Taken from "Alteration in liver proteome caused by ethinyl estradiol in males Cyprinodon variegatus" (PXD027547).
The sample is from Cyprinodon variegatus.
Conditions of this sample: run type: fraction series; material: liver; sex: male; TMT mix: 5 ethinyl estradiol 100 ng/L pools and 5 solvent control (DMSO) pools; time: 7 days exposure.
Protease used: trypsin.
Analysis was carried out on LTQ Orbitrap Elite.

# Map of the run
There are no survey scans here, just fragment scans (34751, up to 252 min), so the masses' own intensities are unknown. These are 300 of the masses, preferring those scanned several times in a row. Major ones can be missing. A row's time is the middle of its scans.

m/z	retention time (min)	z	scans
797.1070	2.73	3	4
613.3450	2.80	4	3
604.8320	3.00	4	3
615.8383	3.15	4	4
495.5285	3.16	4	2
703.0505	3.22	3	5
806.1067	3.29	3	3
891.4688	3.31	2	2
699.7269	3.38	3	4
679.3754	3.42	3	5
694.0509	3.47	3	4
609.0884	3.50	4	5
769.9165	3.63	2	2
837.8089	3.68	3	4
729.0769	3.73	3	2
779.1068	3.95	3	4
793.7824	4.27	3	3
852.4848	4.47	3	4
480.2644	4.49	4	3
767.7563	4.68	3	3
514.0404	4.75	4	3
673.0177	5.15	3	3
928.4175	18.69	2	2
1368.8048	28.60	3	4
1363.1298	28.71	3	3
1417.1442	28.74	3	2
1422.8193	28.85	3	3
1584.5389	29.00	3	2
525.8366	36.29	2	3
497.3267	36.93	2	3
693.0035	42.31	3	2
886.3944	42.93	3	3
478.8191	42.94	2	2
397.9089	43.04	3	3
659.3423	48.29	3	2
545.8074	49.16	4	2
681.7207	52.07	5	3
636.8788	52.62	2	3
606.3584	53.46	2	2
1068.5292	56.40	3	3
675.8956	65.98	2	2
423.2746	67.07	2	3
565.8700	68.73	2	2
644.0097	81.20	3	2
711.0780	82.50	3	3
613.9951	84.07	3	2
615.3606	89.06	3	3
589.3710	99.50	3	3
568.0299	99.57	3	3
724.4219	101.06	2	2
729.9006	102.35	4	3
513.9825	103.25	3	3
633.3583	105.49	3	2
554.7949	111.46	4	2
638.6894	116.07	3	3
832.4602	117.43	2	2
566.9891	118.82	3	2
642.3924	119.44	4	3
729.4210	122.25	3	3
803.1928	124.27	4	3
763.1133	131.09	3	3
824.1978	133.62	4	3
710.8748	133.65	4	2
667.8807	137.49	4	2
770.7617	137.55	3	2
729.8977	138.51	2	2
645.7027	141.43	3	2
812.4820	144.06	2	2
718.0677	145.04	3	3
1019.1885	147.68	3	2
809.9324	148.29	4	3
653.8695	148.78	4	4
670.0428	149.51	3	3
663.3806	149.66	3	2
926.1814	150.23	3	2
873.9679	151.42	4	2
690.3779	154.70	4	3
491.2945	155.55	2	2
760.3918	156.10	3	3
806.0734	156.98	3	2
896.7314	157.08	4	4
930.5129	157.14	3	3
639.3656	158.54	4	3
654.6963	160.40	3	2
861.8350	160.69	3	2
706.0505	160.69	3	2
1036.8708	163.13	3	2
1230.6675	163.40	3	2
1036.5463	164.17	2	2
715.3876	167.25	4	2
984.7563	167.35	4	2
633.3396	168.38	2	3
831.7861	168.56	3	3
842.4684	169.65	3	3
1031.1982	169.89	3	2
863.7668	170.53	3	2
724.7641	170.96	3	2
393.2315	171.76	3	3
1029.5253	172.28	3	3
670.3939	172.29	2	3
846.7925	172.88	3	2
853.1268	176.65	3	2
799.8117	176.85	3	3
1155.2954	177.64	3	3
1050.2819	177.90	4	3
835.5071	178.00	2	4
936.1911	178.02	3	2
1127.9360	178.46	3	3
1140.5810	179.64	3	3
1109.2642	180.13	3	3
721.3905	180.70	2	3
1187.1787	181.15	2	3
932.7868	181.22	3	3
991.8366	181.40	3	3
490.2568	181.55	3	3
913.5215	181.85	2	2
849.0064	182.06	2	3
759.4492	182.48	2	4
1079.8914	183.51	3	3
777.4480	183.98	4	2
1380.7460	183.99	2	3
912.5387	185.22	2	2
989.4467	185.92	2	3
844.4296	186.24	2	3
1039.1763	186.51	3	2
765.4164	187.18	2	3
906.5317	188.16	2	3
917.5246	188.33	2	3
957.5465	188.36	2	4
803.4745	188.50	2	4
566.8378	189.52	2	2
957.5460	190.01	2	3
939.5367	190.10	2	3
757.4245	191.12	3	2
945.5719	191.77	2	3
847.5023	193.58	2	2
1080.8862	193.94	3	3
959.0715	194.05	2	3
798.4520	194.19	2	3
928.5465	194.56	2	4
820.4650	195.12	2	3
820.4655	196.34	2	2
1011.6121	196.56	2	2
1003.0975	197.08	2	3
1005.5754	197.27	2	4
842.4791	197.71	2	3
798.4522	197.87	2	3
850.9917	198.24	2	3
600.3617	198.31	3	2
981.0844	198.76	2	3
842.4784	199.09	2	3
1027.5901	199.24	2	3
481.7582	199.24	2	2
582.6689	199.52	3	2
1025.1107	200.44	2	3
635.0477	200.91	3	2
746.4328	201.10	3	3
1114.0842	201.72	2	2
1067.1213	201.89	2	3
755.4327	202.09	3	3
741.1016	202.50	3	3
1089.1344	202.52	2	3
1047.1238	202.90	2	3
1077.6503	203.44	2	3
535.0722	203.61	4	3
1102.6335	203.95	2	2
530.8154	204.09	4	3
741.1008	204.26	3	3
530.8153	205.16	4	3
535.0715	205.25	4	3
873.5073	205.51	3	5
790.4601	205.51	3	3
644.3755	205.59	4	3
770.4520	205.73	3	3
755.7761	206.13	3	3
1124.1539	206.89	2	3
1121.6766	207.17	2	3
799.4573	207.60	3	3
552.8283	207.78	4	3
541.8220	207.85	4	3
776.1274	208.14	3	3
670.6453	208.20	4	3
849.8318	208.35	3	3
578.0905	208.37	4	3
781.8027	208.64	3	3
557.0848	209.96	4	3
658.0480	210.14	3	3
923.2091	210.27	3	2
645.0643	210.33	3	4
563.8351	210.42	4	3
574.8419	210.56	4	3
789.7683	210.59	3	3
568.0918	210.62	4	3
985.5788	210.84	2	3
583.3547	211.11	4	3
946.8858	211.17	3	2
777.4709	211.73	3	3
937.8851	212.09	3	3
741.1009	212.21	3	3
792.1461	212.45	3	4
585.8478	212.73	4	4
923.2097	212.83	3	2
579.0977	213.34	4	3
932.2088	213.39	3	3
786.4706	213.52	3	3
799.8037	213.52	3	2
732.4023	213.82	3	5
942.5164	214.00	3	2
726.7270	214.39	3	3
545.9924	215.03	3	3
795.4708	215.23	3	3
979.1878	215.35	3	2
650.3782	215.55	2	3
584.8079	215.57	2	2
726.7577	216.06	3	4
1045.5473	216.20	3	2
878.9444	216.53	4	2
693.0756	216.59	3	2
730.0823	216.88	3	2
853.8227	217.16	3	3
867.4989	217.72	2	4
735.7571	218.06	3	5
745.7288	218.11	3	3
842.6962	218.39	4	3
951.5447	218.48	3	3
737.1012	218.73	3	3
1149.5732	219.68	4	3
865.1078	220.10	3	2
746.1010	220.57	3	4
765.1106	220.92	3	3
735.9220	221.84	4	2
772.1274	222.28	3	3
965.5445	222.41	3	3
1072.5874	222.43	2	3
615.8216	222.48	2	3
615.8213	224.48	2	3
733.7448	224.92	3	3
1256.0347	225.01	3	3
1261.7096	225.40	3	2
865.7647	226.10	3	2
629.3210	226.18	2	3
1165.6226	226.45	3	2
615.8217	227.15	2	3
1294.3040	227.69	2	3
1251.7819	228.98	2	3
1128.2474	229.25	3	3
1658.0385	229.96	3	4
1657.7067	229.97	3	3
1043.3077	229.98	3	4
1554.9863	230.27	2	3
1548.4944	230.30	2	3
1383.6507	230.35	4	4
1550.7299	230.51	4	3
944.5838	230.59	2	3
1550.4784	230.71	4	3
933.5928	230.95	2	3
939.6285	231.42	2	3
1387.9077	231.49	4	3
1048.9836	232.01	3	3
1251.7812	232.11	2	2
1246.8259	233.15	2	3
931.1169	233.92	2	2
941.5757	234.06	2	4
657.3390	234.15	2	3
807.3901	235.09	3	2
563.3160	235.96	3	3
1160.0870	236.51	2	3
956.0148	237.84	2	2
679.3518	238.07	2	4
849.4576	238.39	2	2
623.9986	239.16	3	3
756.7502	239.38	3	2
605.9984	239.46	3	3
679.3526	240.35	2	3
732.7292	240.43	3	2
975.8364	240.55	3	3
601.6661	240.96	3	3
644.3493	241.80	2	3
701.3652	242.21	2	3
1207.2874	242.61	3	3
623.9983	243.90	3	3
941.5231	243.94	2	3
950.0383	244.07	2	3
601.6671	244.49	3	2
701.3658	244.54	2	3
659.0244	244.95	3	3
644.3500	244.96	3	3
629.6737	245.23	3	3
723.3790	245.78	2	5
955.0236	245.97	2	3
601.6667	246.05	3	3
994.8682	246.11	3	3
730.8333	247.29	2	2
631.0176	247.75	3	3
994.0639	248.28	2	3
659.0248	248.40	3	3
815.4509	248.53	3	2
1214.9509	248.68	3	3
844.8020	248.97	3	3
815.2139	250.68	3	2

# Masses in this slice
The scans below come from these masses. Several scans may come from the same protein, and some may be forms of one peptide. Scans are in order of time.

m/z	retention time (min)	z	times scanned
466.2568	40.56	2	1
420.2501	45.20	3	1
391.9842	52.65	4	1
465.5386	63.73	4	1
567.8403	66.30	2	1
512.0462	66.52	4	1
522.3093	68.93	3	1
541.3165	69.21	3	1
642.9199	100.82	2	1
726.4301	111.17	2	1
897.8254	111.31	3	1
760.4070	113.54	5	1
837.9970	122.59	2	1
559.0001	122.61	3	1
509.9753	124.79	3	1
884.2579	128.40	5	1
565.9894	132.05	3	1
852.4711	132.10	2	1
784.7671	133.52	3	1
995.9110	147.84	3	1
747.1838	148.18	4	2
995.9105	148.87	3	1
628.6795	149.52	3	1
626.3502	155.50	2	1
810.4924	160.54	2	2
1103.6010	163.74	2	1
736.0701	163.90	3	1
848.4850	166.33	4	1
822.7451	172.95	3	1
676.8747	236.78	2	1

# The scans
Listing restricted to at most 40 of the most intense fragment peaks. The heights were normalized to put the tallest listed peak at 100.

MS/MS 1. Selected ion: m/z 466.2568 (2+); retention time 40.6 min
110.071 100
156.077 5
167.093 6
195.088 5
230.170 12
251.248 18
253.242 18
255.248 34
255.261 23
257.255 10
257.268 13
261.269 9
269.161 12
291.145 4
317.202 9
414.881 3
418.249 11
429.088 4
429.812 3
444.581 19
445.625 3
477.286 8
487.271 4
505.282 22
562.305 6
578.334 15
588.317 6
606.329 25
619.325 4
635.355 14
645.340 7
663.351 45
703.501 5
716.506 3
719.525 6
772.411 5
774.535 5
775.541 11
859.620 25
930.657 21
Annotation:
- immonium H, 110.071
- b5, 663.351
- b4, 606.329
- b3, 505.282
- a4, 578.334
- a5, 635.355
- intact tag, 230.170
- y2, 269.161
- b2, 418.249
- b1, 317.202
- a3, 477.286
- b5-H2O, 645.340
- int(GH-CO), 167.093
- b4-H2O, 588.317
- int(GH), 195.088
- b3-H2O, 487.271
Candidate: (tmt)-STSTGHL
ID confidence: 0.95
From: Elongation factor 1-alpha (A0A3Q2EEE5)

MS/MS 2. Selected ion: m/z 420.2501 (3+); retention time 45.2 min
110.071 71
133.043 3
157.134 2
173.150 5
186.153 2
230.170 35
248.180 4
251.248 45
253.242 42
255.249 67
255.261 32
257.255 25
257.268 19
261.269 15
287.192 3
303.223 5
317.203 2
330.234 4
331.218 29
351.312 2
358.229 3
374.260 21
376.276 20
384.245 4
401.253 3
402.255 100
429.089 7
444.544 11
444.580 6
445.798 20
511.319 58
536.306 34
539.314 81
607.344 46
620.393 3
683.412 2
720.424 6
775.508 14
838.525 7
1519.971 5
Annotation:
- b2, 402.255
- b3, 539.314
- immonium H, 110.071
- a3, 511.319
- y3, 607.344
- intact tag, 230.170
- y2, 536.306
- b1, 331.218
- a2, 374.260
- y1, 376.276
- y4, 720.424
- a1, 303.223
- b2-H2O, 384.245
- immonium C(cam), 133.043
Candidate: (tmt)-TAHIAC(cam)K(tmt)
ID confidence: 0.99
From: Elongation factor 1-alpha (A0A3Q2EEE5)

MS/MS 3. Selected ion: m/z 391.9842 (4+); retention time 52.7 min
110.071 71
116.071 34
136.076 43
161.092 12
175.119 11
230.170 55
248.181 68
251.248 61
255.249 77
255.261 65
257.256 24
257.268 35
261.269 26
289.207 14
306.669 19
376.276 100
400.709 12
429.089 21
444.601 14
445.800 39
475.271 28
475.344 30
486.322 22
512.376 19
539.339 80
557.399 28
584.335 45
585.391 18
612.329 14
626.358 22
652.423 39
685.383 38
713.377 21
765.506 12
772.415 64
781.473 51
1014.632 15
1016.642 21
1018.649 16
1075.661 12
Annotation:
- y1, 376.276
- y2, 539.339
- immonium H, 110.071
- intact tag, 230.170
- immonium Y, 136.076
- y3, 652.423
- a1, 289.207
- y4, 765.506
- b6^2+, 400.709
Candidate: (tmt)-STSTGHLIYK(tmt)
ID confidence: 0.90
From: Elongation factor 1-alpha (A0A3Q2EEE5)

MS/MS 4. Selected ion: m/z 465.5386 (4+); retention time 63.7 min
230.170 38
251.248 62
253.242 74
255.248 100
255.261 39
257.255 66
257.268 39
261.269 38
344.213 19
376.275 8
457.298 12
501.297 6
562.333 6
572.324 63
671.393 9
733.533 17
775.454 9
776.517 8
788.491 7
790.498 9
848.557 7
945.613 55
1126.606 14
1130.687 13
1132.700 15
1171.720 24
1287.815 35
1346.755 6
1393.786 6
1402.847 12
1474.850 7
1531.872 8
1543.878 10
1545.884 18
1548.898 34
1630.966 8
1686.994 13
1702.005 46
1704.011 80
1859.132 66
Annotation:
- prec, 1859.132
- b3, 572.324
- y4, 945.613
- intact tag, 230.170
- y7, 1287.815
- y6-NH3, 1171.720
- b1, 344.213
- y2, 733.533
- b8, 1126.606
- b2, 457.298
- y8, 1402.847
- b4, 671.393
- y1, 376.275
- y3, 848.557
Candidate: (tmt)-NLDVSRPDK(tmt)K(tmt)
ID confidence: 0.99
From: Dolichyl-diphosphooligosaccharide--protein glycosyltransferase subunit STT3A (A0A3Q2CYJ2)

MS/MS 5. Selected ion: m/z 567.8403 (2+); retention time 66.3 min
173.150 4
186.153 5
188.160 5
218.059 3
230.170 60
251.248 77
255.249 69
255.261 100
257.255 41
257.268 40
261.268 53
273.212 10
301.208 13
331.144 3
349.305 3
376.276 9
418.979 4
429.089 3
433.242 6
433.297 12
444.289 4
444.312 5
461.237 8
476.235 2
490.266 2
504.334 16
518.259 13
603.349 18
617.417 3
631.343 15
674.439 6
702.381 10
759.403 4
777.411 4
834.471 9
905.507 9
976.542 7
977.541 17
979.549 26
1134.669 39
Annotation:
- intact tag, 230.170
- prec, 1134.669
- a4, 603.349
- y3, 504.334
- b4, 631.343
- b3, 518.259
- b1, 301.208
- y2, 433.297
- a1, 273.212
- b5, 702.381
- y1, 376.276
- y6, 834.471
- b2, 461.237
- y5, 674.439
- a2, 433.242
- b6, 759.403
- y4, 617.417
- a3, 490.266
Candidate: (tmt)-AC(cam)GLAGK(tmt)
ID confidence: 0.99
From: Parvalbumin (A0A3Q2D059)

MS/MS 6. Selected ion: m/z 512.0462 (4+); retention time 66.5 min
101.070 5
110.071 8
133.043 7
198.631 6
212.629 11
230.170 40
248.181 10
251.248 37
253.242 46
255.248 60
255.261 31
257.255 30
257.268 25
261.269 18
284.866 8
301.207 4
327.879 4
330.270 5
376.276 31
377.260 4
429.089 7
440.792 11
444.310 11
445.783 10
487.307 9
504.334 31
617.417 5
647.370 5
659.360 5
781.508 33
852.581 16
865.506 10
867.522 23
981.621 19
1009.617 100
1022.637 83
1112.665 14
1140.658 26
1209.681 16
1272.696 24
Annotation:
- b5, 1009.617
- intact tag, 230.170
- b3, 781.508
- y1, 376.276
- y2, 504.334
- b6, 1140.658
- a5, 981.621
- a6, 1112.665
- b2^2+, 212.629
- b4^2+, 440.792
- y2-NH3, 487.307
- immonium H, 110.071
- immonium C(cam), 133.043
- y3, 617.417
- immonium Q, 101.070
Candidate: (tmt)-GHK(tmt)VEMC(cam)QLQK(tmt)
ID confidence: 0.99
From: ATP-binding cassette, sub-family D (ALD), member 2 (A0A3Q2DLC0)

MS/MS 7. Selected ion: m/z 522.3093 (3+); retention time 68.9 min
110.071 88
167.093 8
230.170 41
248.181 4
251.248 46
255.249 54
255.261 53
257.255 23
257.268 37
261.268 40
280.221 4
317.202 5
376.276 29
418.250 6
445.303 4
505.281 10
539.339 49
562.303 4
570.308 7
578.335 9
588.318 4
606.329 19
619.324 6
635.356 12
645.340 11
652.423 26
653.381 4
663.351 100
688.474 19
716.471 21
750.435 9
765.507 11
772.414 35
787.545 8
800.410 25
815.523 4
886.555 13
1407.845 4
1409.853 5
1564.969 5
The same neutral mass as scan 3, at another charge, but 16 min later. The peaks in common include that scan's y1, y2, y3 and y4.
Annotation:
- b5, 663.351
- immonium H, 110.071
- y2, 539.339
- intact tag, 230.170
- a6, 772.414
- y1, 376.276
- y3, 652.423
- b6, 800.410
- b4, 606.329
- a5, 635.356
- y4, 765.507
- b5-H2O, 645.340
- b3, 505.281
- a4, 578.335
- b2, 418.250
- b1, 317.202
- b4-H2O, 588.318
Candidate: (tmt)-STSTGHLIYK(tmt)
ID confidence: 0.99
From: Elongation factor 1-alpha (A0A3Q2EEE5)

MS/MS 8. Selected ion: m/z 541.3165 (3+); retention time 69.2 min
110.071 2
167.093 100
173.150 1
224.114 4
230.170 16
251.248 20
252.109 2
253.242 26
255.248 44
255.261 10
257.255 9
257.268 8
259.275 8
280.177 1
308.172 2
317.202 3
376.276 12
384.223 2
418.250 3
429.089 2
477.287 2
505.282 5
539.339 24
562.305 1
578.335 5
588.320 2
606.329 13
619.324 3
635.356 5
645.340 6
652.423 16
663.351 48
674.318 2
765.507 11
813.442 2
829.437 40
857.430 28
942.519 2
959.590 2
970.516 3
Against scan 3, this peptide measures about 57.02 Da heavier. The peaks in common include that scan's y1, y2, y3 and y4.
Annotation:
- b5, 663.351
- a6, 829.437
- b6, 857.430
- y2, 539.339
- y3, 652.423
- intact tag, 230.170
- b4, 606.329
- y1, 376.276
- y4, 765.507
- b5-H2O, 645.340
- b3, 505.282
- a5, 635.356
- a4, 578.335
- b2, 418.250
- b7, 970.516
- b1, 317.202
- a7, 942.519
- y5, 959.590
- b4-H2O, 588.320
- immonium H, 110.071
- a3, 477.287
Candidate: (tmt)-STSTGH(cam)LIYK(tmt)
ID confidence: 0.90
From: Elongation factor 1-alpha (A0A3Q2EEE5)

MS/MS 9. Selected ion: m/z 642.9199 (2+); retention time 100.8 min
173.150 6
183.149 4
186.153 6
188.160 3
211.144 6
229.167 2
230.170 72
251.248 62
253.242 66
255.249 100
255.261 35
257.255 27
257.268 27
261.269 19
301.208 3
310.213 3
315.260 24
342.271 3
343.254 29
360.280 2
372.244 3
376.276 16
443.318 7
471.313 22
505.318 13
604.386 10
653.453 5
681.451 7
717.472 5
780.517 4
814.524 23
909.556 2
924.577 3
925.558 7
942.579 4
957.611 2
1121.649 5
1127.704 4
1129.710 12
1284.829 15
Annotation:
- intact tag, 230.170
- b1, 343.254
- a1, 315.260
- y5, 814.524
- b2, 471.313
- y1, 376.276
- prec, 1284.829
- y2, 505.318
- y3, 604.386
- y6-NH3, 925.558
- b4, 681.451
- a2, 443.318
- y4, 717.472
- a4, 653.453
- y6, 942.579
- b5, 780.517
- y6-H2O, 924.577
- int(PLV), 310.213
- b6, 909.556
Candidate: (tmt)-IQPLVEK(tmt)
ID confidence: 0.99
From: Antifreeze protein type IV (A0A3Q2EI03)

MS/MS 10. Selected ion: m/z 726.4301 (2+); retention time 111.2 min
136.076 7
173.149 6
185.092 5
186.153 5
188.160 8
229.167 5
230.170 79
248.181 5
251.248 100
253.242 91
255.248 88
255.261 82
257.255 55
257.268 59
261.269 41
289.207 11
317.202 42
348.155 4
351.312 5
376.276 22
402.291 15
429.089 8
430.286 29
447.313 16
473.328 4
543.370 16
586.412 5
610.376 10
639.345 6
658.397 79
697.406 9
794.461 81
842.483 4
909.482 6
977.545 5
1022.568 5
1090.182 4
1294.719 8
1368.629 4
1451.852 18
Annotation:
- y5, 794.461
- intact tag, 230.170
- b4, 658.397
- b1, 317.202
- b2, 430.286
- y1, 376.276
- prec, 1451.852
- b3, 543.370
- y2, 447.313
- a2, 402.291
- a1, 289.207
- y3, 610.376
- y4, 697.406
- immonium Y, 136.076
- y6, 909.482
- y7, 1022.568
- b6, 842.483
- int(PSY), 348.155
Candidate: (tmt)-SLLDPSYAK(tmt)
ID confidence: 0.99
From: Dolichyl-diphosphooligosaccharide--protein glycosyltransferase subunit STT3A (A0A3Q2CYJ2)

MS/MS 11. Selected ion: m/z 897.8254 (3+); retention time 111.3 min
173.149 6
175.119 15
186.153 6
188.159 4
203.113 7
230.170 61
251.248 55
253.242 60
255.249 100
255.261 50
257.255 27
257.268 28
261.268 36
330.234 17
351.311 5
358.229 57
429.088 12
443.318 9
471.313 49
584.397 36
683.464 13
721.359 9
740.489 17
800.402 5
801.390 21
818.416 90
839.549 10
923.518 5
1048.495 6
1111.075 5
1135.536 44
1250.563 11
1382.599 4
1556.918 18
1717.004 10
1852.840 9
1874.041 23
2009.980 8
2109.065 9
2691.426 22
Annotation:
- y7, 818.416
- intact tag, 230.170
- b1, 358.229
- b2, 471.313
- y10, 1135.536
- b3, 584.397
- b13, 1874.041
- y7-NH3, 801.390
- b10, 1556.918
- b5, 740.489
- a1, 330.234
- y1, 175.119
- b4, 683.464
- y11, 1250.563
- b6, 839.549
- y6, 721.359
- a2, 443.318
- y9, 1048.495
- y7-H2O, 800.402
- y18^2+, 1111.075
Candidate: (tmt)-QLIVGVNK(tmt)MDSTEPPYSQAR
ID confidence: 0.99
From: Elongation factor 1-alpha (A0A3Q2EEE5)

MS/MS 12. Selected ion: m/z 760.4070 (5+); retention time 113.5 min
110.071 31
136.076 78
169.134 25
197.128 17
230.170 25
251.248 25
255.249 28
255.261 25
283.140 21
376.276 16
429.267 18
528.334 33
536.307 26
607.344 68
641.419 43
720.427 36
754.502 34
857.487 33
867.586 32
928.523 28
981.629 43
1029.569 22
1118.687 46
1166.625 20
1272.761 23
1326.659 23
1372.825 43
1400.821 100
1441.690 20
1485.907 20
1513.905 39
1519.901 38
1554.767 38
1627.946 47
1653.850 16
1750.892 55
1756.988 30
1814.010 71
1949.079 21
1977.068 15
Compared with scan 2, the neutral mass is about 2539.27 Da heavier. Recurring here: that scan's y1, y2, y3 and y4.
Annotation:
- b11, 1400.821
- immonium Y, 136.076
- b15, 1814.010
- y3, 607.344
- y13, 1750.892
- b13, 1627.946
- b8, 1118.687
- a11, 1372.825
- b7, 981.629
- b4, 641.419
- b12, 1513.905
- y11, 1554.767
- y4, 720.427
- b5, 754.502
- b3, 528.334
- y5, 857.487
- b6, 867.586
- immonium H, 110.071
- b14, 1756.988
- y6, 928.523
- y2, 536.307
- int(PV-CO), 169.134
- intact tag, 230.170
- y9, 1326.659
- b10, 1272.761
- y7, 1029.569
- int(PGQ), 283.140
- a16, 1949.079
- a12, 1485.907
- y8, 1166.625
- y10, 1441.690
- b2, 429.267
- int(PV), 197.128
- y12, 1653.850
- y1, 376.276
- b16, 1977.068
Candidate: (tmt)-AQVIILNHPGQINEGYAPVLDC(cam)HTAHIAC(cam)K(tmt)
ID confidence: 0.99
From: Elongation factor 1-alpha (A0A3Q2EEE5)

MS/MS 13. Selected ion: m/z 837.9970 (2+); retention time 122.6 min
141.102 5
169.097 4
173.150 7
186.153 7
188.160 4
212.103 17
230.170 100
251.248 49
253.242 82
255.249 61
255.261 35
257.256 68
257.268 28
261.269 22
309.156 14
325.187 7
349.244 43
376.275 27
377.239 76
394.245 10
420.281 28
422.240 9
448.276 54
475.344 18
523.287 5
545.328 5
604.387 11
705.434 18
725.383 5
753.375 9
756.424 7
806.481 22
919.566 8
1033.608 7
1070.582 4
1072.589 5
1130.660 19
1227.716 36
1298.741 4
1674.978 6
Annotation:
- intact tag, 230.170
- b1, 377.239
- b2, 448.276
- a1, 349.244
- y9, 1227.716
- a2, 420.281
- y1, 376.275
- y5, 806.481
- y8, 1130.660
- y2, 475.344
- y4, 705.434
- int(PN), 212.103
- int(PPN), 309.156
- y3, 604.387
- int(PPNL), 422.240
- y6, 919.566
- y7, 1033.608
- b5, 756.424
- int(PNL), 325.187
- prec, 1674.978
- int(PPNLT), 523.287
- b3, 545.328
- int(AP-CO), 141.102
- int(AP), 169.097
- y10, 1298.741
Candidate: (tmt)-FAPPNLTTEVK(tmt)
ID confidence: 0.99
From: Elongation factor 1-alpha (A0A3Q2EEE5)

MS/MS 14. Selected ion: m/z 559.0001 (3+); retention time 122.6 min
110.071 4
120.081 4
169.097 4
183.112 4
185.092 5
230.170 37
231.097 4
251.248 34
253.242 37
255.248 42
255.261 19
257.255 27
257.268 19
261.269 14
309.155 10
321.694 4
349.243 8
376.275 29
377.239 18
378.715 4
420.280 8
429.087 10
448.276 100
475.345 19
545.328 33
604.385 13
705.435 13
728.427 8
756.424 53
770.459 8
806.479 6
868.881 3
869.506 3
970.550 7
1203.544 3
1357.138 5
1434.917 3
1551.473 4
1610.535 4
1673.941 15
Same neutral mass as scan 13, at another charge and at about the same time. Shared peaks include that scan's b2, b3, b5, y1, y2, y3, y4 and y5.
Annotation:
- b2, 448.276
- b5, 756.424
- intact tag, 230.170
- b3, 545.328
- y1, 376.275
- y2, 475.345
- b1, 377.239
- y3, 604.385
- y4, 705.435
- int(PPN), 309.155
- a2, 420.280
- a1, 349.243
- a5, 728.427
- b7, 970.550
- y5, 806.479
- int(TE), 231.097
- immonium F, 120.081
- int(AP), 169.097
- b6, 869.506
Candidate: (tmt)-FAPPNLTTEVK(tmt)
ID confidence: 0.99
From: Elongation factor 1-alpha (A0A3Q2EEE5)

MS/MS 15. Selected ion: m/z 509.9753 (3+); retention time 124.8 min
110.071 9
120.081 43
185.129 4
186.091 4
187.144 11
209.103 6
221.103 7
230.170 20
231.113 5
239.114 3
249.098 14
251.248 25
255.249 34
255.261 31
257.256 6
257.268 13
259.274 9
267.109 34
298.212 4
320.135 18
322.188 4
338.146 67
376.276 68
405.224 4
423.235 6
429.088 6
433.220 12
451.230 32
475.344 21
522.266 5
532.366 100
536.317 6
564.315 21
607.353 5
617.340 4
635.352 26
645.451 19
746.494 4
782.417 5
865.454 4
Annotation:
- y3, 532.366
- y1, 376.276
- b3, 338.146
- immonium F, 120.081
- b2, 267.109
- b4, 451.230
- b6, 635.352
- b5, 564.315
- y2, 475.344
- intact tag, 230.170
- y4, 645.451
- b3-H2O, 320.135
- b2-H2O, 249.098
- b4-H2O, 433.220
- immonium H, 110.071
- a5, 536.317
- a4, 423.235
- int(HA), 209.103
- a6, 607.353
- b7, 782.417
- y5, 746.494
- b6-H2O, 617.340
- b8-H2O, 865.454
- int(ALL), 298.212
- int(HAL), 322.188
- int(AL), 185.129
- a2, 239.114
Candidate: EHALLAFTLGVK(tmt)
ID confidence: 0.99
From: Elongation factor 1-alpha (A0A3Q2EEE5)

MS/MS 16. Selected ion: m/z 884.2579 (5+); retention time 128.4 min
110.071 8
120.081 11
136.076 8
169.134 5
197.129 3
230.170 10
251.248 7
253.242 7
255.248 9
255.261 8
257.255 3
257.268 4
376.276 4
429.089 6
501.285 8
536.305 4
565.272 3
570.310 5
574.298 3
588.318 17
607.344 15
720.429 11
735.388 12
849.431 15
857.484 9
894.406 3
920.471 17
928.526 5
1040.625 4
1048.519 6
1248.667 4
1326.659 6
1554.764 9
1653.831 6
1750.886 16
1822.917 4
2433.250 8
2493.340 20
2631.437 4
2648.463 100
Compared with scan 12, this peptide measures about 619.25 Da heavier. The peaks in common include that scan's y3, y4, y5, y6, y9, y11, y12 and y13. Shifted by that mass: that scan's b2 to 1048.519 (b8 here), b15 to 2433.250 (b21 here).
Annotation:
- b4, 588.318
- b7, 920.471
- y13, 1750.886
- b6, 849.431
- y3, 607.344
- b5, 735.388
- y4, 720.429
- immonium F, 120.081
- intact tag, 230.170
- y5, 857.484
- y11, 1554.764
- immonium Y, 136.076
- immonium H, 110.071
- b3, 501.285
- b21, 2433.250
- b8, 1048.519
- y12, 1653.831
- y9, 1326.659
- b4-H2O, 570.310
- y6, 928.526
- int(PV-CO), 169.134
- y2, 536.305
- y1, 376.276
- int(PV), 197.129
Candidate: (tmt)-AAESFNAQVIILNHPGQINEGYAPVLDC(cam)HTAHIAC(cam)K(tmt)
ID confidence: 0.90
From: Elongation factor 1-alpha (A0A3Q2EEE5)

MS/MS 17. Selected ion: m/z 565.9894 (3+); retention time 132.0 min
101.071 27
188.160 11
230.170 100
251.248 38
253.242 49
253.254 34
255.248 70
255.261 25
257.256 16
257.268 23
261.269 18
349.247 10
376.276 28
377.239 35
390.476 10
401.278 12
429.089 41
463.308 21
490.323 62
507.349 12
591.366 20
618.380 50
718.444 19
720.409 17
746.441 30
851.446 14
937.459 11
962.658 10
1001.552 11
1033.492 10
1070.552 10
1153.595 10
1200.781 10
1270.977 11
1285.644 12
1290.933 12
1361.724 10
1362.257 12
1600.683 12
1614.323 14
Annotation:
- intact tag, 230.170
- b2, 490.323
- b3, 618.380
- b1, 377.239
- b4, 746.441
- y1, 376.276
- immonium Q, 101.071
- y2, 463.308
- y3, 591.366
- a4, 718.444
- y4, 720.409
- y5, 851.446
- a1, 349.247
Candidate: (tmt)-FLQQVMEQSK(tmt)
ID confidence: 0.99
From: Antifreeze protein type IV (A0A3Q2EI03)

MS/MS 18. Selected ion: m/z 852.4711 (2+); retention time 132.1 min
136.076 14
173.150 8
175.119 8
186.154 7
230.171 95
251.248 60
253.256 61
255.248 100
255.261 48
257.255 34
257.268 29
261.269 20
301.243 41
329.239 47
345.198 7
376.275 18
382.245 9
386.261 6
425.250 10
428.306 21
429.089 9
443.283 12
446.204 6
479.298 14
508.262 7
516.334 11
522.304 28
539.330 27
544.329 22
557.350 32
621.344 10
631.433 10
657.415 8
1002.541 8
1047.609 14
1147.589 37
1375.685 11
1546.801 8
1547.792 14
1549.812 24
Annotation:
- intact tag, 230.171
- b1, 329.239
- a1, 301.243
- y10, 1147.589
- b3, 557.350
- y5-NH3, 522.304
- y5, 539.330
- b2, 428.306
- immonium Y, 136.076
- y4-NH3, 425.250
- b7, 1002.541
- y1, 175.119
- int(PFSN), 446.204
Candidate: (tmt)-VVEPFSNYPPLGR
ID confidence: 0.99
From: Elongation factor 1-alpha (A0A3Q2EEE5)

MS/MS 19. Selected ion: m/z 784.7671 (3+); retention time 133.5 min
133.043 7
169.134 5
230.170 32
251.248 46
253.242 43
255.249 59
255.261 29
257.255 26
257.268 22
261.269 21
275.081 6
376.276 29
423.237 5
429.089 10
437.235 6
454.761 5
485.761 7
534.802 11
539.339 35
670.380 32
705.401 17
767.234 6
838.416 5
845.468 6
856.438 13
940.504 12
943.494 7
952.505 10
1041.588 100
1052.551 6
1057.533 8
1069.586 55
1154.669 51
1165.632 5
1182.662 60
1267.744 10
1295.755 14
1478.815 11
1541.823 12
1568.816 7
Annotation:
- a8, 1041.588
- b9, 1182.662
- b8, 1069.586
- a9, 1154.669
- y2, 539.339
- y3, 670.380
- intact tag, 230.170
- y1, 376.276
- b11^2+, 705.401
- b10, 1295.755
- b6-NH3, 856.438
- b7-H2O, 952.505
- y6, 1057.533
- y5, 943.494
- b7^2+, 485.761
- immonium C(cam), 133.043
- b6^2+, 437.235
- b8-NH3, 1052.551
- b9-NH3, 1165.632
Candidate: (tmt)-VDREGSPVLLNC(cam)LMYK(tmt)
ID confidence: 0.99
From: Dolichyl-diphosphooligosaccharide--protein glycosyltransferase subunit STT3A (A0A3Q2CYJ2)

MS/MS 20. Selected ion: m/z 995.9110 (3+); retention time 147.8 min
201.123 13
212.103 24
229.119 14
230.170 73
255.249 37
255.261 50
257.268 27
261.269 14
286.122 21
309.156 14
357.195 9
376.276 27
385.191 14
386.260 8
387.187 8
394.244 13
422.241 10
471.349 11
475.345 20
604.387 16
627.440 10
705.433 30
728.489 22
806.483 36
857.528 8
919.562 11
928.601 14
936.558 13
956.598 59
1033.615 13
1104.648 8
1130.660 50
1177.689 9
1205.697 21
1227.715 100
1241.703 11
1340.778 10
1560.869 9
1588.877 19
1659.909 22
Relative to scan 13, this peptide measures about 1310.73 Da heavier. Shared peaks include that scan's y2, y3, y4, y5, y6, y7, y8 and y9.
Annotation:
- y9, 1227.715
- intact tag, 230.170
- b7, 956.598
- y8, 1130.660
- y5, 806.483
- y4, 705.433
- y1, 376.276
- int(PN), 212.103
- int(PGM), 286.122
- y2, 475.345
- y3, 604.387
- b2, 229.119
- int(PGMV), 385.191
- a7, 928.601
- int(PPN), 309.156
- y7, 1033.615
- a2, 201.123
- int(LK(tmt)), 471.349
- y6, 919.562
- b10, 1241.703
- int(GVLK(tmt)), 627.440
- b11, 1340.778
- int(PPNL), 422.241
- b4, 387.187
Candidate: VETGVLK(tmt)PGMVVTFAPPNLTTEVK(tmt)
ID confidence: 0.99
From: Elongation factor 1-alpha (A0A3Q2EEE5)

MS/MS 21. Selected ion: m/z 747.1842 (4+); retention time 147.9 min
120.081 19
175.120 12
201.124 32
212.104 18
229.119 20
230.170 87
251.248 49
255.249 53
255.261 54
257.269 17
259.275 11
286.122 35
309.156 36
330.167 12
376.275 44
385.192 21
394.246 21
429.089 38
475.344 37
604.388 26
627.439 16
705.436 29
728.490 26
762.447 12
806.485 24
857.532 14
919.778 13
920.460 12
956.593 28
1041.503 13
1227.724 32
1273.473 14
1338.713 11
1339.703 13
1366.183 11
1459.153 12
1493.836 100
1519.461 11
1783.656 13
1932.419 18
Same neutral mass as scan 20, in a different charge state and at about the same time. Recurring here: that scan's b2, b7, y1, y2, y3, y4, y5 and y9.
Annotation:
- intact tag, 230.170
- y1, 376.275
- y2, 475.344
- int(PPN), 309.156
- int(PGM), 286.122
- a2, 201.124
- y9, 1227.724
- y4, 705.436
- b7, 956.593
- y3, 604.388
- y5, 806.485
- int(PGMV), 385.192
- b2, 229.119
- immonium F, 120.081
- int(GVLK(tmt)), 627.439
- b13-NH3^2+, 762.447
- b3, 330.167
Candidate: VETGVLK(tmt)PGMVVTFAPPNLTTEVK(tmt)
ID confidence: 0.90
From: Elongation factor 1-alpha (A0A3Q2EEE5)

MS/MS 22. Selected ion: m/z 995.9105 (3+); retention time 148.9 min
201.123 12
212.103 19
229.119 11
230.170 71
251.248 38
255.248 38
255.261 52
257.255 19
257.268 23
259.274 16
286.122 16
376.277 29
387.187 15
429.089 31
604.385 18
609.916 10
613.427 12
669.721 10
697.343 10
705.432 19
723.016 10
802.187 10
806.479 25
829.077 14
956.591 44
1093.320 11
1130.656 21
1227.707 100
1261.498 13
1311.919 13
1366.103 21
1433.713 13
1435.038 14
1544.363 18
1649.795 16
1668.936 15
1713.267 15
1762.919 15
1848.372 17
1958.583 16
The same precursor as scan 20. The peaks in common include that scan's b4, b7, y1, y3, y4, y5, y8 and y9.
Annotation:
- y9, 1227.707
- intact tag, 230.170
- b7, 956.591
- y1, 376.277
- y5, 806.479
- y8, 1130.656
- y4, 705.432
- y3, 604.385
- int(PGM), 286.122
- b4, 387.187
- a2, 201.123
- b2, 229.119
Candidate: VETGVLK(tmt)PGMVVTFAPPNLTTEVK(tmt)
ID confidence: 0.90
From: Elongation factor 1-alpha (A0A3Q2EEE5)

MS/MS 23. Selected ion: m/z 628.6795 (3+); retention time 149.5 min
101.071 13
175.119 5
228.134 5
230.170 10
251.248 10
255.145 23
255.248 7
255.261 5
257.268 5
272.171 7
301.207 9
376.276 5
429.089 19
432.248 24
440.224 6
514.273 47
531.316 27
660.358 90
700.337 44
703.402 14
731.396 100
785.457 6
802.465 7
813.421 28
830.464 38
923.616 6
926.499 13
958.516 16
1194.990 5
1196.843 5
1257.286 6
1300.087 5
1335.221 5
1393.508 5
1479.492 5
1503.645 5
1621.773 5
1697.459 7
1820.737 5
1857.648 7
Annotation:
- b5, 731.396
- b4, 660.358
- y5, 514.273
- y7, 700.337
- b6, 830.464
- y8, 813.421
- b3, 531.316
- b2, 432.248
- y2-NH3, 255.145
- b7, 958.516
- a5, 703.402
- immonium Q, 101.071
- y9, 926.499
- intact tag, 230.170
- b1, 301.207
- y2, 272.171
- a6, 802.465
- y4-NH3, 440.224
- int(VQ), 228.134
- y1, 175.119
Candidate: (tmt)-AMVEAVQLIADGNAPR
ID confidence: 0.99
From: 10-formyltetrahydrofolate dehydrogenase (A0A3Q2EJ96)

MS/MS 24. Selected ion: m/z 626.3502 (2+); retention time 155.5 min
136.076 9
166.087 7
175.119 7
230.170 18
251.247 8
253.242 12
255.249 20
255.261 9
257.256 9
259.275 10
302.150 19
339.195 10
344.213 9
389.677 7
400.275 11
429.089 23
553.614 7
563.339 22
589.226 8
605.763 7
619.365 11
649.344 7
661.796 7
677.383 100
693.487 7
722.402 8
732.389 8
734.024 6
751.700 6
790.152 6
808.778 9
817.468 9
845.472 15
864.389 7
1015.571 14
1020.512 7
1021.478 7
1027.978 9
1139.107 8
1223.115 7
Annotation:
- b4, 677.383
- b3, 563.339
- intact tag, 230.170
- b6, 845.472
- b8, 1015.571
- b2, 400.275
- immonium Y, 136.076
- y1, 166.087
Candidate: (tmt)-IGYNPAAVAF
ID confidence: 0.99
From: Elongation factor 1-alpha (A0A3Q2EEE5)

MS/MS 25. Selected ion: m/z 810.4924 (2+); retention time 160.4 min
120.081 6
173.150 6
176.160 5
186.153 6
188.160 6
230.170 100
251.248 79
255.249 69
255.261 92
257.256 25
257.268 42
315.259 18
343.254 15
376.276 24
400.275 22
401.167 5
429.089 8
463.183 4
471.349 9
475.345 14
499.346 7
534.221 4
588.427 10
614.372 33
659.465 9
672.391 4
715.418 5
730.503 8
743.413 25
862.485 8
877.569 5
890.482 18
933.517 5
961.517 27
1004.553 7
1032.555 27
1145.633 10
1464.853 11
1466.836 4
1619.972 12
Annotation:
- intact tag, 230.170
- b4, 614.372
- b7, 961.517
- b8, 1032.555
- b5, 743.413
- y1, 376.276
- b2, 400.275
- a1, 315.259
- b6, 890.482
- b1, 343.254
- y2, 475.345
- prec, 1619.972
- b9, 1145.633
- y3, 588.427
- a3, 471.349
- y4, 659.465
- a6, 862.485
- y5, 730.503
- b3, 499.346
- immonium F, 120.081
- a5, 715.418
- y6, 877.569
- int(GVDE), 401.167
- int(DEFA), 463.183
Candidate: (tmt)-IGVDEFAALVK(tmt)
ID confidence: 0.99
From: Parvalbumin (A0A3Q2D059)

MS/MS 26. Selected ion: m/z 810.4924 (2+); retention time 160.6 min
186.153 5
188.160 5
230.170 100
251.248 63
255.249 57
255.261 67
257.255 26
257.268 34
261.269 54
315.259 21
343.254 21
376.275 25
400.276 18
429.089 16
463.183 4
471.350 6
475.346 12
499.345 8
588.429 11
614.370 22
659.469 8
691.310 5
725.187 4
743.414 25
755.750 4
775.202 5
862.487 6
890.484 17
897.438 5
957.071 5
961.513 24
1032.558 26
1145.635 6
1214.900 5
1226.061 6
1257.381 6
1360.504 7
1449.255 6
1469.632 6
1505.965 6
Same precursor as scan 25 and at about the same time. Recurring here: that scan's b6, b7, b8, b9, y1, y2, y3 and y4.
Annotation:
- intact tag, 230.170
- b8, 1032.558
- b5, 743.414
- y1, 376.275
- b7, 961.513
- b4, 614.370
- b1, 343.254
- a1, 315.259
- b2, 400.276
- b6, 890.484
- y2, 475.346
- y3, 588.429
- b3, 499.345
- y4, 659.469
- b9, 1145.635
- a6, 862.487
- a3, 471.350
- int(DEFA), 463.183
Candidate: (tmt)-IGVDEFAALVK(tmt)
ID confidence: 0.99
From: Parvalbumin (A0A3Q2D059)

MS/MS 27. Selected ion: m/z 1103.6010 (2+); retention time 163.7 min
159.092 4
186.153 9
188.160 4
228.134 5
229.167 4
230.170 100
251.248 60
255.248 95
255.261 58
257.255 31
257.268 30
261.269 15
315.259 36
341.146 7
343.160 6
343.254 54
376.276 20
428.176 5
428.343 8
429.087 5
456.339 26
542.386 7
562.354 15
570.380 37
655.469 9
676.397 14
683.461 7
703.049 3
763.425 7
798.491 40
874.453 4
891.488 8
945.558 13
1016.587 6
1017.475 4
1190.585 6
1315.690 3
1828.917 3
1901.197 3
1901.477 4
Annotation:
- intact tag, 230.170
- b1, 343.254
- b5, 798.491
- b3, 570.380
- a1, 315.259
- b2, 456.339
- y1, 376.276
- y2, 562.354
- y3, 676.397
- b6, 945.558
- a4, 655.469
- a2, 428.343
- y5, 891.488
- y4, 763.425
- a3, 542.386
- b4, 683.461
- int(PDQ), 341.146
- y8, 1190.585
- b7, 1016.587
- int(NID), 343.160
- int(IN), 228.134
- int(SPDQ), 428.176
- y5-NH3, 874.453
- immonium W, 159.092
Candidate: (tmt)-LINIDFASPDQSNWK(tmt)
ID confidence: 0.99
From: Prolyl endopeptidase (A0A3Q2C866)

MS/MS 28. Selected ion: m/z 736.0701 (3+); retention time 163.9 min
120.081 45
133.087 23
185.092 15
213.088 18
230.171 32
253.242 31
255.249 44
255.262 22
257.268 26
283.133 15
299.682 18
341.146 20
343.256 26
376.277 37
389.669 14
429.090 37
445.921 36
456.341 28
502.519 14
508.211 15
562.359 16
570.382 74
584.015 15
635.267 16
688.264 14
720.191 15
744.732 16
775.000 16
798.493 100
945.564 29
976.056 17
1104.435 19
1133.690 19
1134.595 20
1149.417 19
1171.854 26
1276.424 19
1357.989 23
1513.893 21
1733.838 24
The same neutral mass as scan 27, at another charge and at about the same time. Recurring here: that scan's b1, b2, b3, b5, b6, y1 and y2.
Annotation:
- b5, 798.493
- b3, 570.382
- immonium F, 120.081
- y1, 376.277
- intact tag, 230.171
- b6, 945.564
- b2, 456.341
- b1, 343.256
- y13-NH3, 1733.838
- int(PDQ), 341.146
- y2, 562.359
Candidate: (tmt)-LINIDFASPDQSNWK(tmt)
ID confidence: 0.99
From: Prolyl endopeptidase (A0A3Q2C866)

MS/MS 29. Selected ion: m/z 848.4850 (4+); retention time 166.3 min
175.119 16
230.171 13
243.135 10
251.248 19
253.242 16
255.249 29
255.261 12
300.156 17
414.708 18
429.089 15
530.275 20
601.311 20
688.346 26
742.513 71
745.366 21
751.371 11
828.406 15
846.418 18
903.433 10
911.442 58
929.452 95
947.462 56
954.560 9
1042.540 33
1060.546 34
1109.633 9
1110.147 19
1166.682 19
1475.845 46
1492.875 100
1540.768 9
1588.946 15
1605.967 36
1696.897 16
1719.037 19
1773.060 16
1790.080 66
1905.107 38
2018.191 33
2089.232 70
Annotation:
- y11, 1492.875
- b8-H2O, 929.452
- y4, 742.513
- y17, 2089.232
- y14, 1790.080
- b8, 947.462
- y11-NH3, 1475.845
- y15, 1905.107
- y12, 1605.967
- b9, 1060.546
- b9-H2O, 1042.540
- y16, 2018.191
- b5, 688.346
- b6, 745.366
- b4, 601.311
- b3, 530.275
- y13, 1719.037
- b7, 846.418
- int(ALD), 300.156
- y1, 175.119
- y14-NH3, 1773.060
- y12-NH3, 1588.946
- b7-H2O, 828.406
- intact tag, 230.171
- int(LE), 243.135
- y18^2+, 1109.633
Candidate: (tmt)-EGNASGTTLLEALDAILPPSRPTDK(tmt)PLR
ID confidence: 0.99
From: Elongation factor 1-alpha (A0A3Q2EEE5)

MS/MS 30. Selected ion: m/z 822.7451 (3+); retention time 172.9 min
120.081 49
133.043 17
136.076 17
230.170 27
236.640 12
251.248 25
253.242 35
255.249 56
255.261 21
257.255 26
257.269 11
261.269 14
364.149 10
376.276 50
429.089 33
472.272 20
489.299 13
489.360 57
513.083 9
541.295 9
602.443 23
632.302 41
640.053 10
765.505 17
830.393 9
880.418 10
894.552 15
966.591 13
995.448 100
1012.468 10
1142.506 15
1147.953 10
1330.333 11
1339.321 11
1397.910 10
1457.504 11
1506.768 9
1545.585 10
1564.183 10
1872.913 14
Annotation:
- b6, 995.448
- y2, 489.360
- y1, 376.276
- immonium F, 120.081
- b3, 632.302
- intact tag, 230.170
- y3, 602.443
- b2, 472.272
- immonium Y, 136.076
- immonium C(cam), 133.043
- y4, 765.505
- b7, 1142.506
- y5, 894.552
- int(FTD), 364.149
- b5, 880.418
Candidate: (tmt)-QNC(cam)FTDFQC(cam)AAEYLIK(tmt)
ID confidence: 0.99
From: Prolyl endopeptidase (A0A3Q2C866)

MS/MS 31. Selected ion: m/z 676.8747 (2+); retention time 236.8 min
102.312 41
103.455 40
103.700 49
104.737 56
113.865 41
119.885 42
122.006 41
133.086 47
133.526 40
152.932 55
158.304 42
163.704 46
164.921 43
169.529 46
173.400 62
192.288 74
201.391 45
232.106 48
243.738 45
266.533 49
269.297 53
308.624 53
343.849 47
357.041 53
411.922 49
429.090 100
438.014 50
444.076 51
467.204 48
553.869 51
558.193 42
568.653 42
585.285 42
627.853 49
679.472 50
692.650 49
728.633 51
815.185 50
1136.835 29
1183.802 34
Annotation: no ion series assigned
Candidate: not identified

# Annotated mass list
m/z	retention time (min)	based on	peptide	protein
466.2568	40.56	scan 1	(tmt)-STSTGHL	Elongation factor 1-alpha (A0A3Q2EEE5)
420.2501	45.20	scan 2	(tmt)-TAHIAC(cam)K(tmt)	Elongation factor 1-alpha (A0A3Q2EEE5)
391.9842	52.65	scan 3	(tmt)-STSTGHLIYK(tmt)	Elongation factor 1-alpha (A0A3Q2EEE5)
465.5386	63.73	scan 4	(tmt)-NLDVSRPDK(tmt)K(tmt)	Dolichyl-diphosphooligosaccharide--protein glycosyltransferase subunit STT3A (A0A3Q2CYJ2)
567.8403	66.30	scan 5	(tmt)-AC(cam)GLAGK(tmt)	Parvalbumin (A0A3Q2D059)
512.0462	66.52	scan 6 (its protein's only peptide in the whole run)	(tmt)-GHK(tmt)VEMC(cam)QLQK(tmt)	ATP-binding cassette, sub-family D (ALD), member 2 (A0A3Q2DLC0) (rests on one peptide)
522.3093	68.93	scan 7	(tmt)-STSTGHLIYK(tmt)	Elongation factor 1-alpha (A0A3Q2EEE5)
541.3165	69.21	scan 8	(tmt)-STSTGH(cam)LIYK(tmt)	Elongation factor 1-alpha (A0A3Q2EEE5)
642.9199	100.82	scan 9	(tmt)-IQPLVEK(tmt)	Antifreeze protein type IV (A0A3Q2EI03)
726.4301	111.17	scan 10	(tmt)-SLLDPSYAK(tmt)	Dolichyl-diphosphooligosaccharide--protein glycosyltransferase subunit STT3A (A0A3Q2CYJ2)
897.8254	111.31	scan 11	(tmt)-QLIVGVNK(tmt)MDSTEPPYSQAR	Elongation factor 1-alpha (A0A3Q2EEE5)
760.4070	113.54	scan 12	(tmt)-AQVIILNHPGQINEGYAPVLDC(cam)HTAHIAC(cam)K(tmt)	Elongation factor 1-alpha (A0A3Q2EEE5)
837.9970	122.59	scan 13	(tmt)-FAPPNLTTEVK(tmt)	Elongation factor 1-alpha (A0A3Q2EEE5)
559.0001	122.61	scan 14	(tmt)-FAPPNLTTEVK(tmt)	Elongation factor 1-alpha (A0A3Q2EEE5)
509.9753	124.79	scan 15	EHALLAFTLGVK(tmt)	Elongation factor 1-alpha (A0A3Q2EEE5)
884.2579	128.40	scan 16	(tmt)-AAESFNAQVIILNHPGQINEGYAPVLDC(cam)HTAHIAC(cam)K(tmt)	Elongation factor 1-alpha (A0A3Q2EEE5)
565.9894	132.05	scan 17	(tmt)-FLQQVMEQSK(tmt)	Antifreeze protein type IV (A0A3Q2EI03)
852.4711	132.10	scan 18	(tmt)-VVEPFSNYPPLGR	Elongation factor 1-alpha (A0A3Q2EEE5)
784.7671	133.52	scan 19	(tmt)-VDREGSPVLLNC(cam)LMYK(tmt)	Dolichyl-diphosphooligosaccharide--protein glycosyltransferase subunit STT3A (A0A3Q2CYJ2)
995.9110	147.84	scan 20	VETGVLK(tmt)PGMVVTFAPPNLTTEVK(tmt)	Elongation factor 1-alpha (A0A3Q2EEE5)
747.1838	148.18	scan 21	VETGVLK(tmt)PGMVVTFAPPNLTTEVK(tmt)	Elongation factor 1-alpha (A0A3Q2EEE5)
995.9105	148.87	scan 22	VETGVLK(tmt)PGMVVTFAPPNLTTEVK(tmt)	Elongation factor 1-alpha (A0A3Q2EEE5)
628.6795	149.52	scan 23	(tmt)-AMVEAVQLIADGNAPR	10-formyltetrahydrofolate dehydrogenase (A0A3Q2EJ96)
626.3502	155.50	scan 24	(tmt)-IGYNPAAVAF	Elongation factor 1-alpha (A0A3Q2EEE5)
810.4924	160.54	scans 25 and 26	(tmt)-IGVDEFAALVK(tmt)	Parvalbumin (A0A3Q2D059)
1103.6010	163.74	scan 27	(tmt)-LINIDFASPDQSNWK(tmt)	Prolyl endopeptidase (A0A3Q2C866)
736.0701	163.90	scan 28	(tmt)-LINIDFASPDQSNWK(tmt)	Prolyl endopeptidase (A0A3Q2C866)
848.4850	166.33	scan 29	(tmt)-EGNASGTTLLEALDAILPPSRPTDK(tmt)PLR	Elongation factor 1-alpha (A0A3Q2EEE5)
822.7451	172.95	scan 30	(tmt)-QNC(cam)FTDFQC(cam)AAEYLIK(tmt)	Prolyl endopeptidase (A0A3Q2C866)
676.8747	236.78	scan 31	unassigned	-

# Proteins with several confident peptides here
- Scans 1, 2, 3, 7, 8, 11, 12, 13, 14, 15, 16, 18, 20, 21, 22, 24 and 29: 12 peptides of Elongation factor 1-alpha (A0A3Q2EEE5). These scans cover residues 21-30, 135-166, 181-190, 220-247, 267-290, 336-371 and 411-423 of its 461 residues.
- Scans 4, 10 and 19: 3 peptides of Dolichyl-diphosphooligosaccharide--protein glycosyltransferase subunit STT3A (A0A3Q2CYJ2). These scans cover residues 332-340, 432-441 and 626-641 of its 705 residues.
- Scans 5, 25 and 26: 2 peptides of Parvalbumin (A0A3Q2D059). These scans cover residues 32-38 and 97-107 of its 108 residues.
- Scans 9 and 17: 2 peptides of Antifreeze protein type IV (A0A3Q2EI03). These scans cover residues 78-84 and 139-148 of its 154 residues.
- Scans 27, 28 and 30: 2 peptides of Prolyl endopeptidase (A0A3Q2C866). These scans cover residues 312-326 and 523-538 of its 640 residues.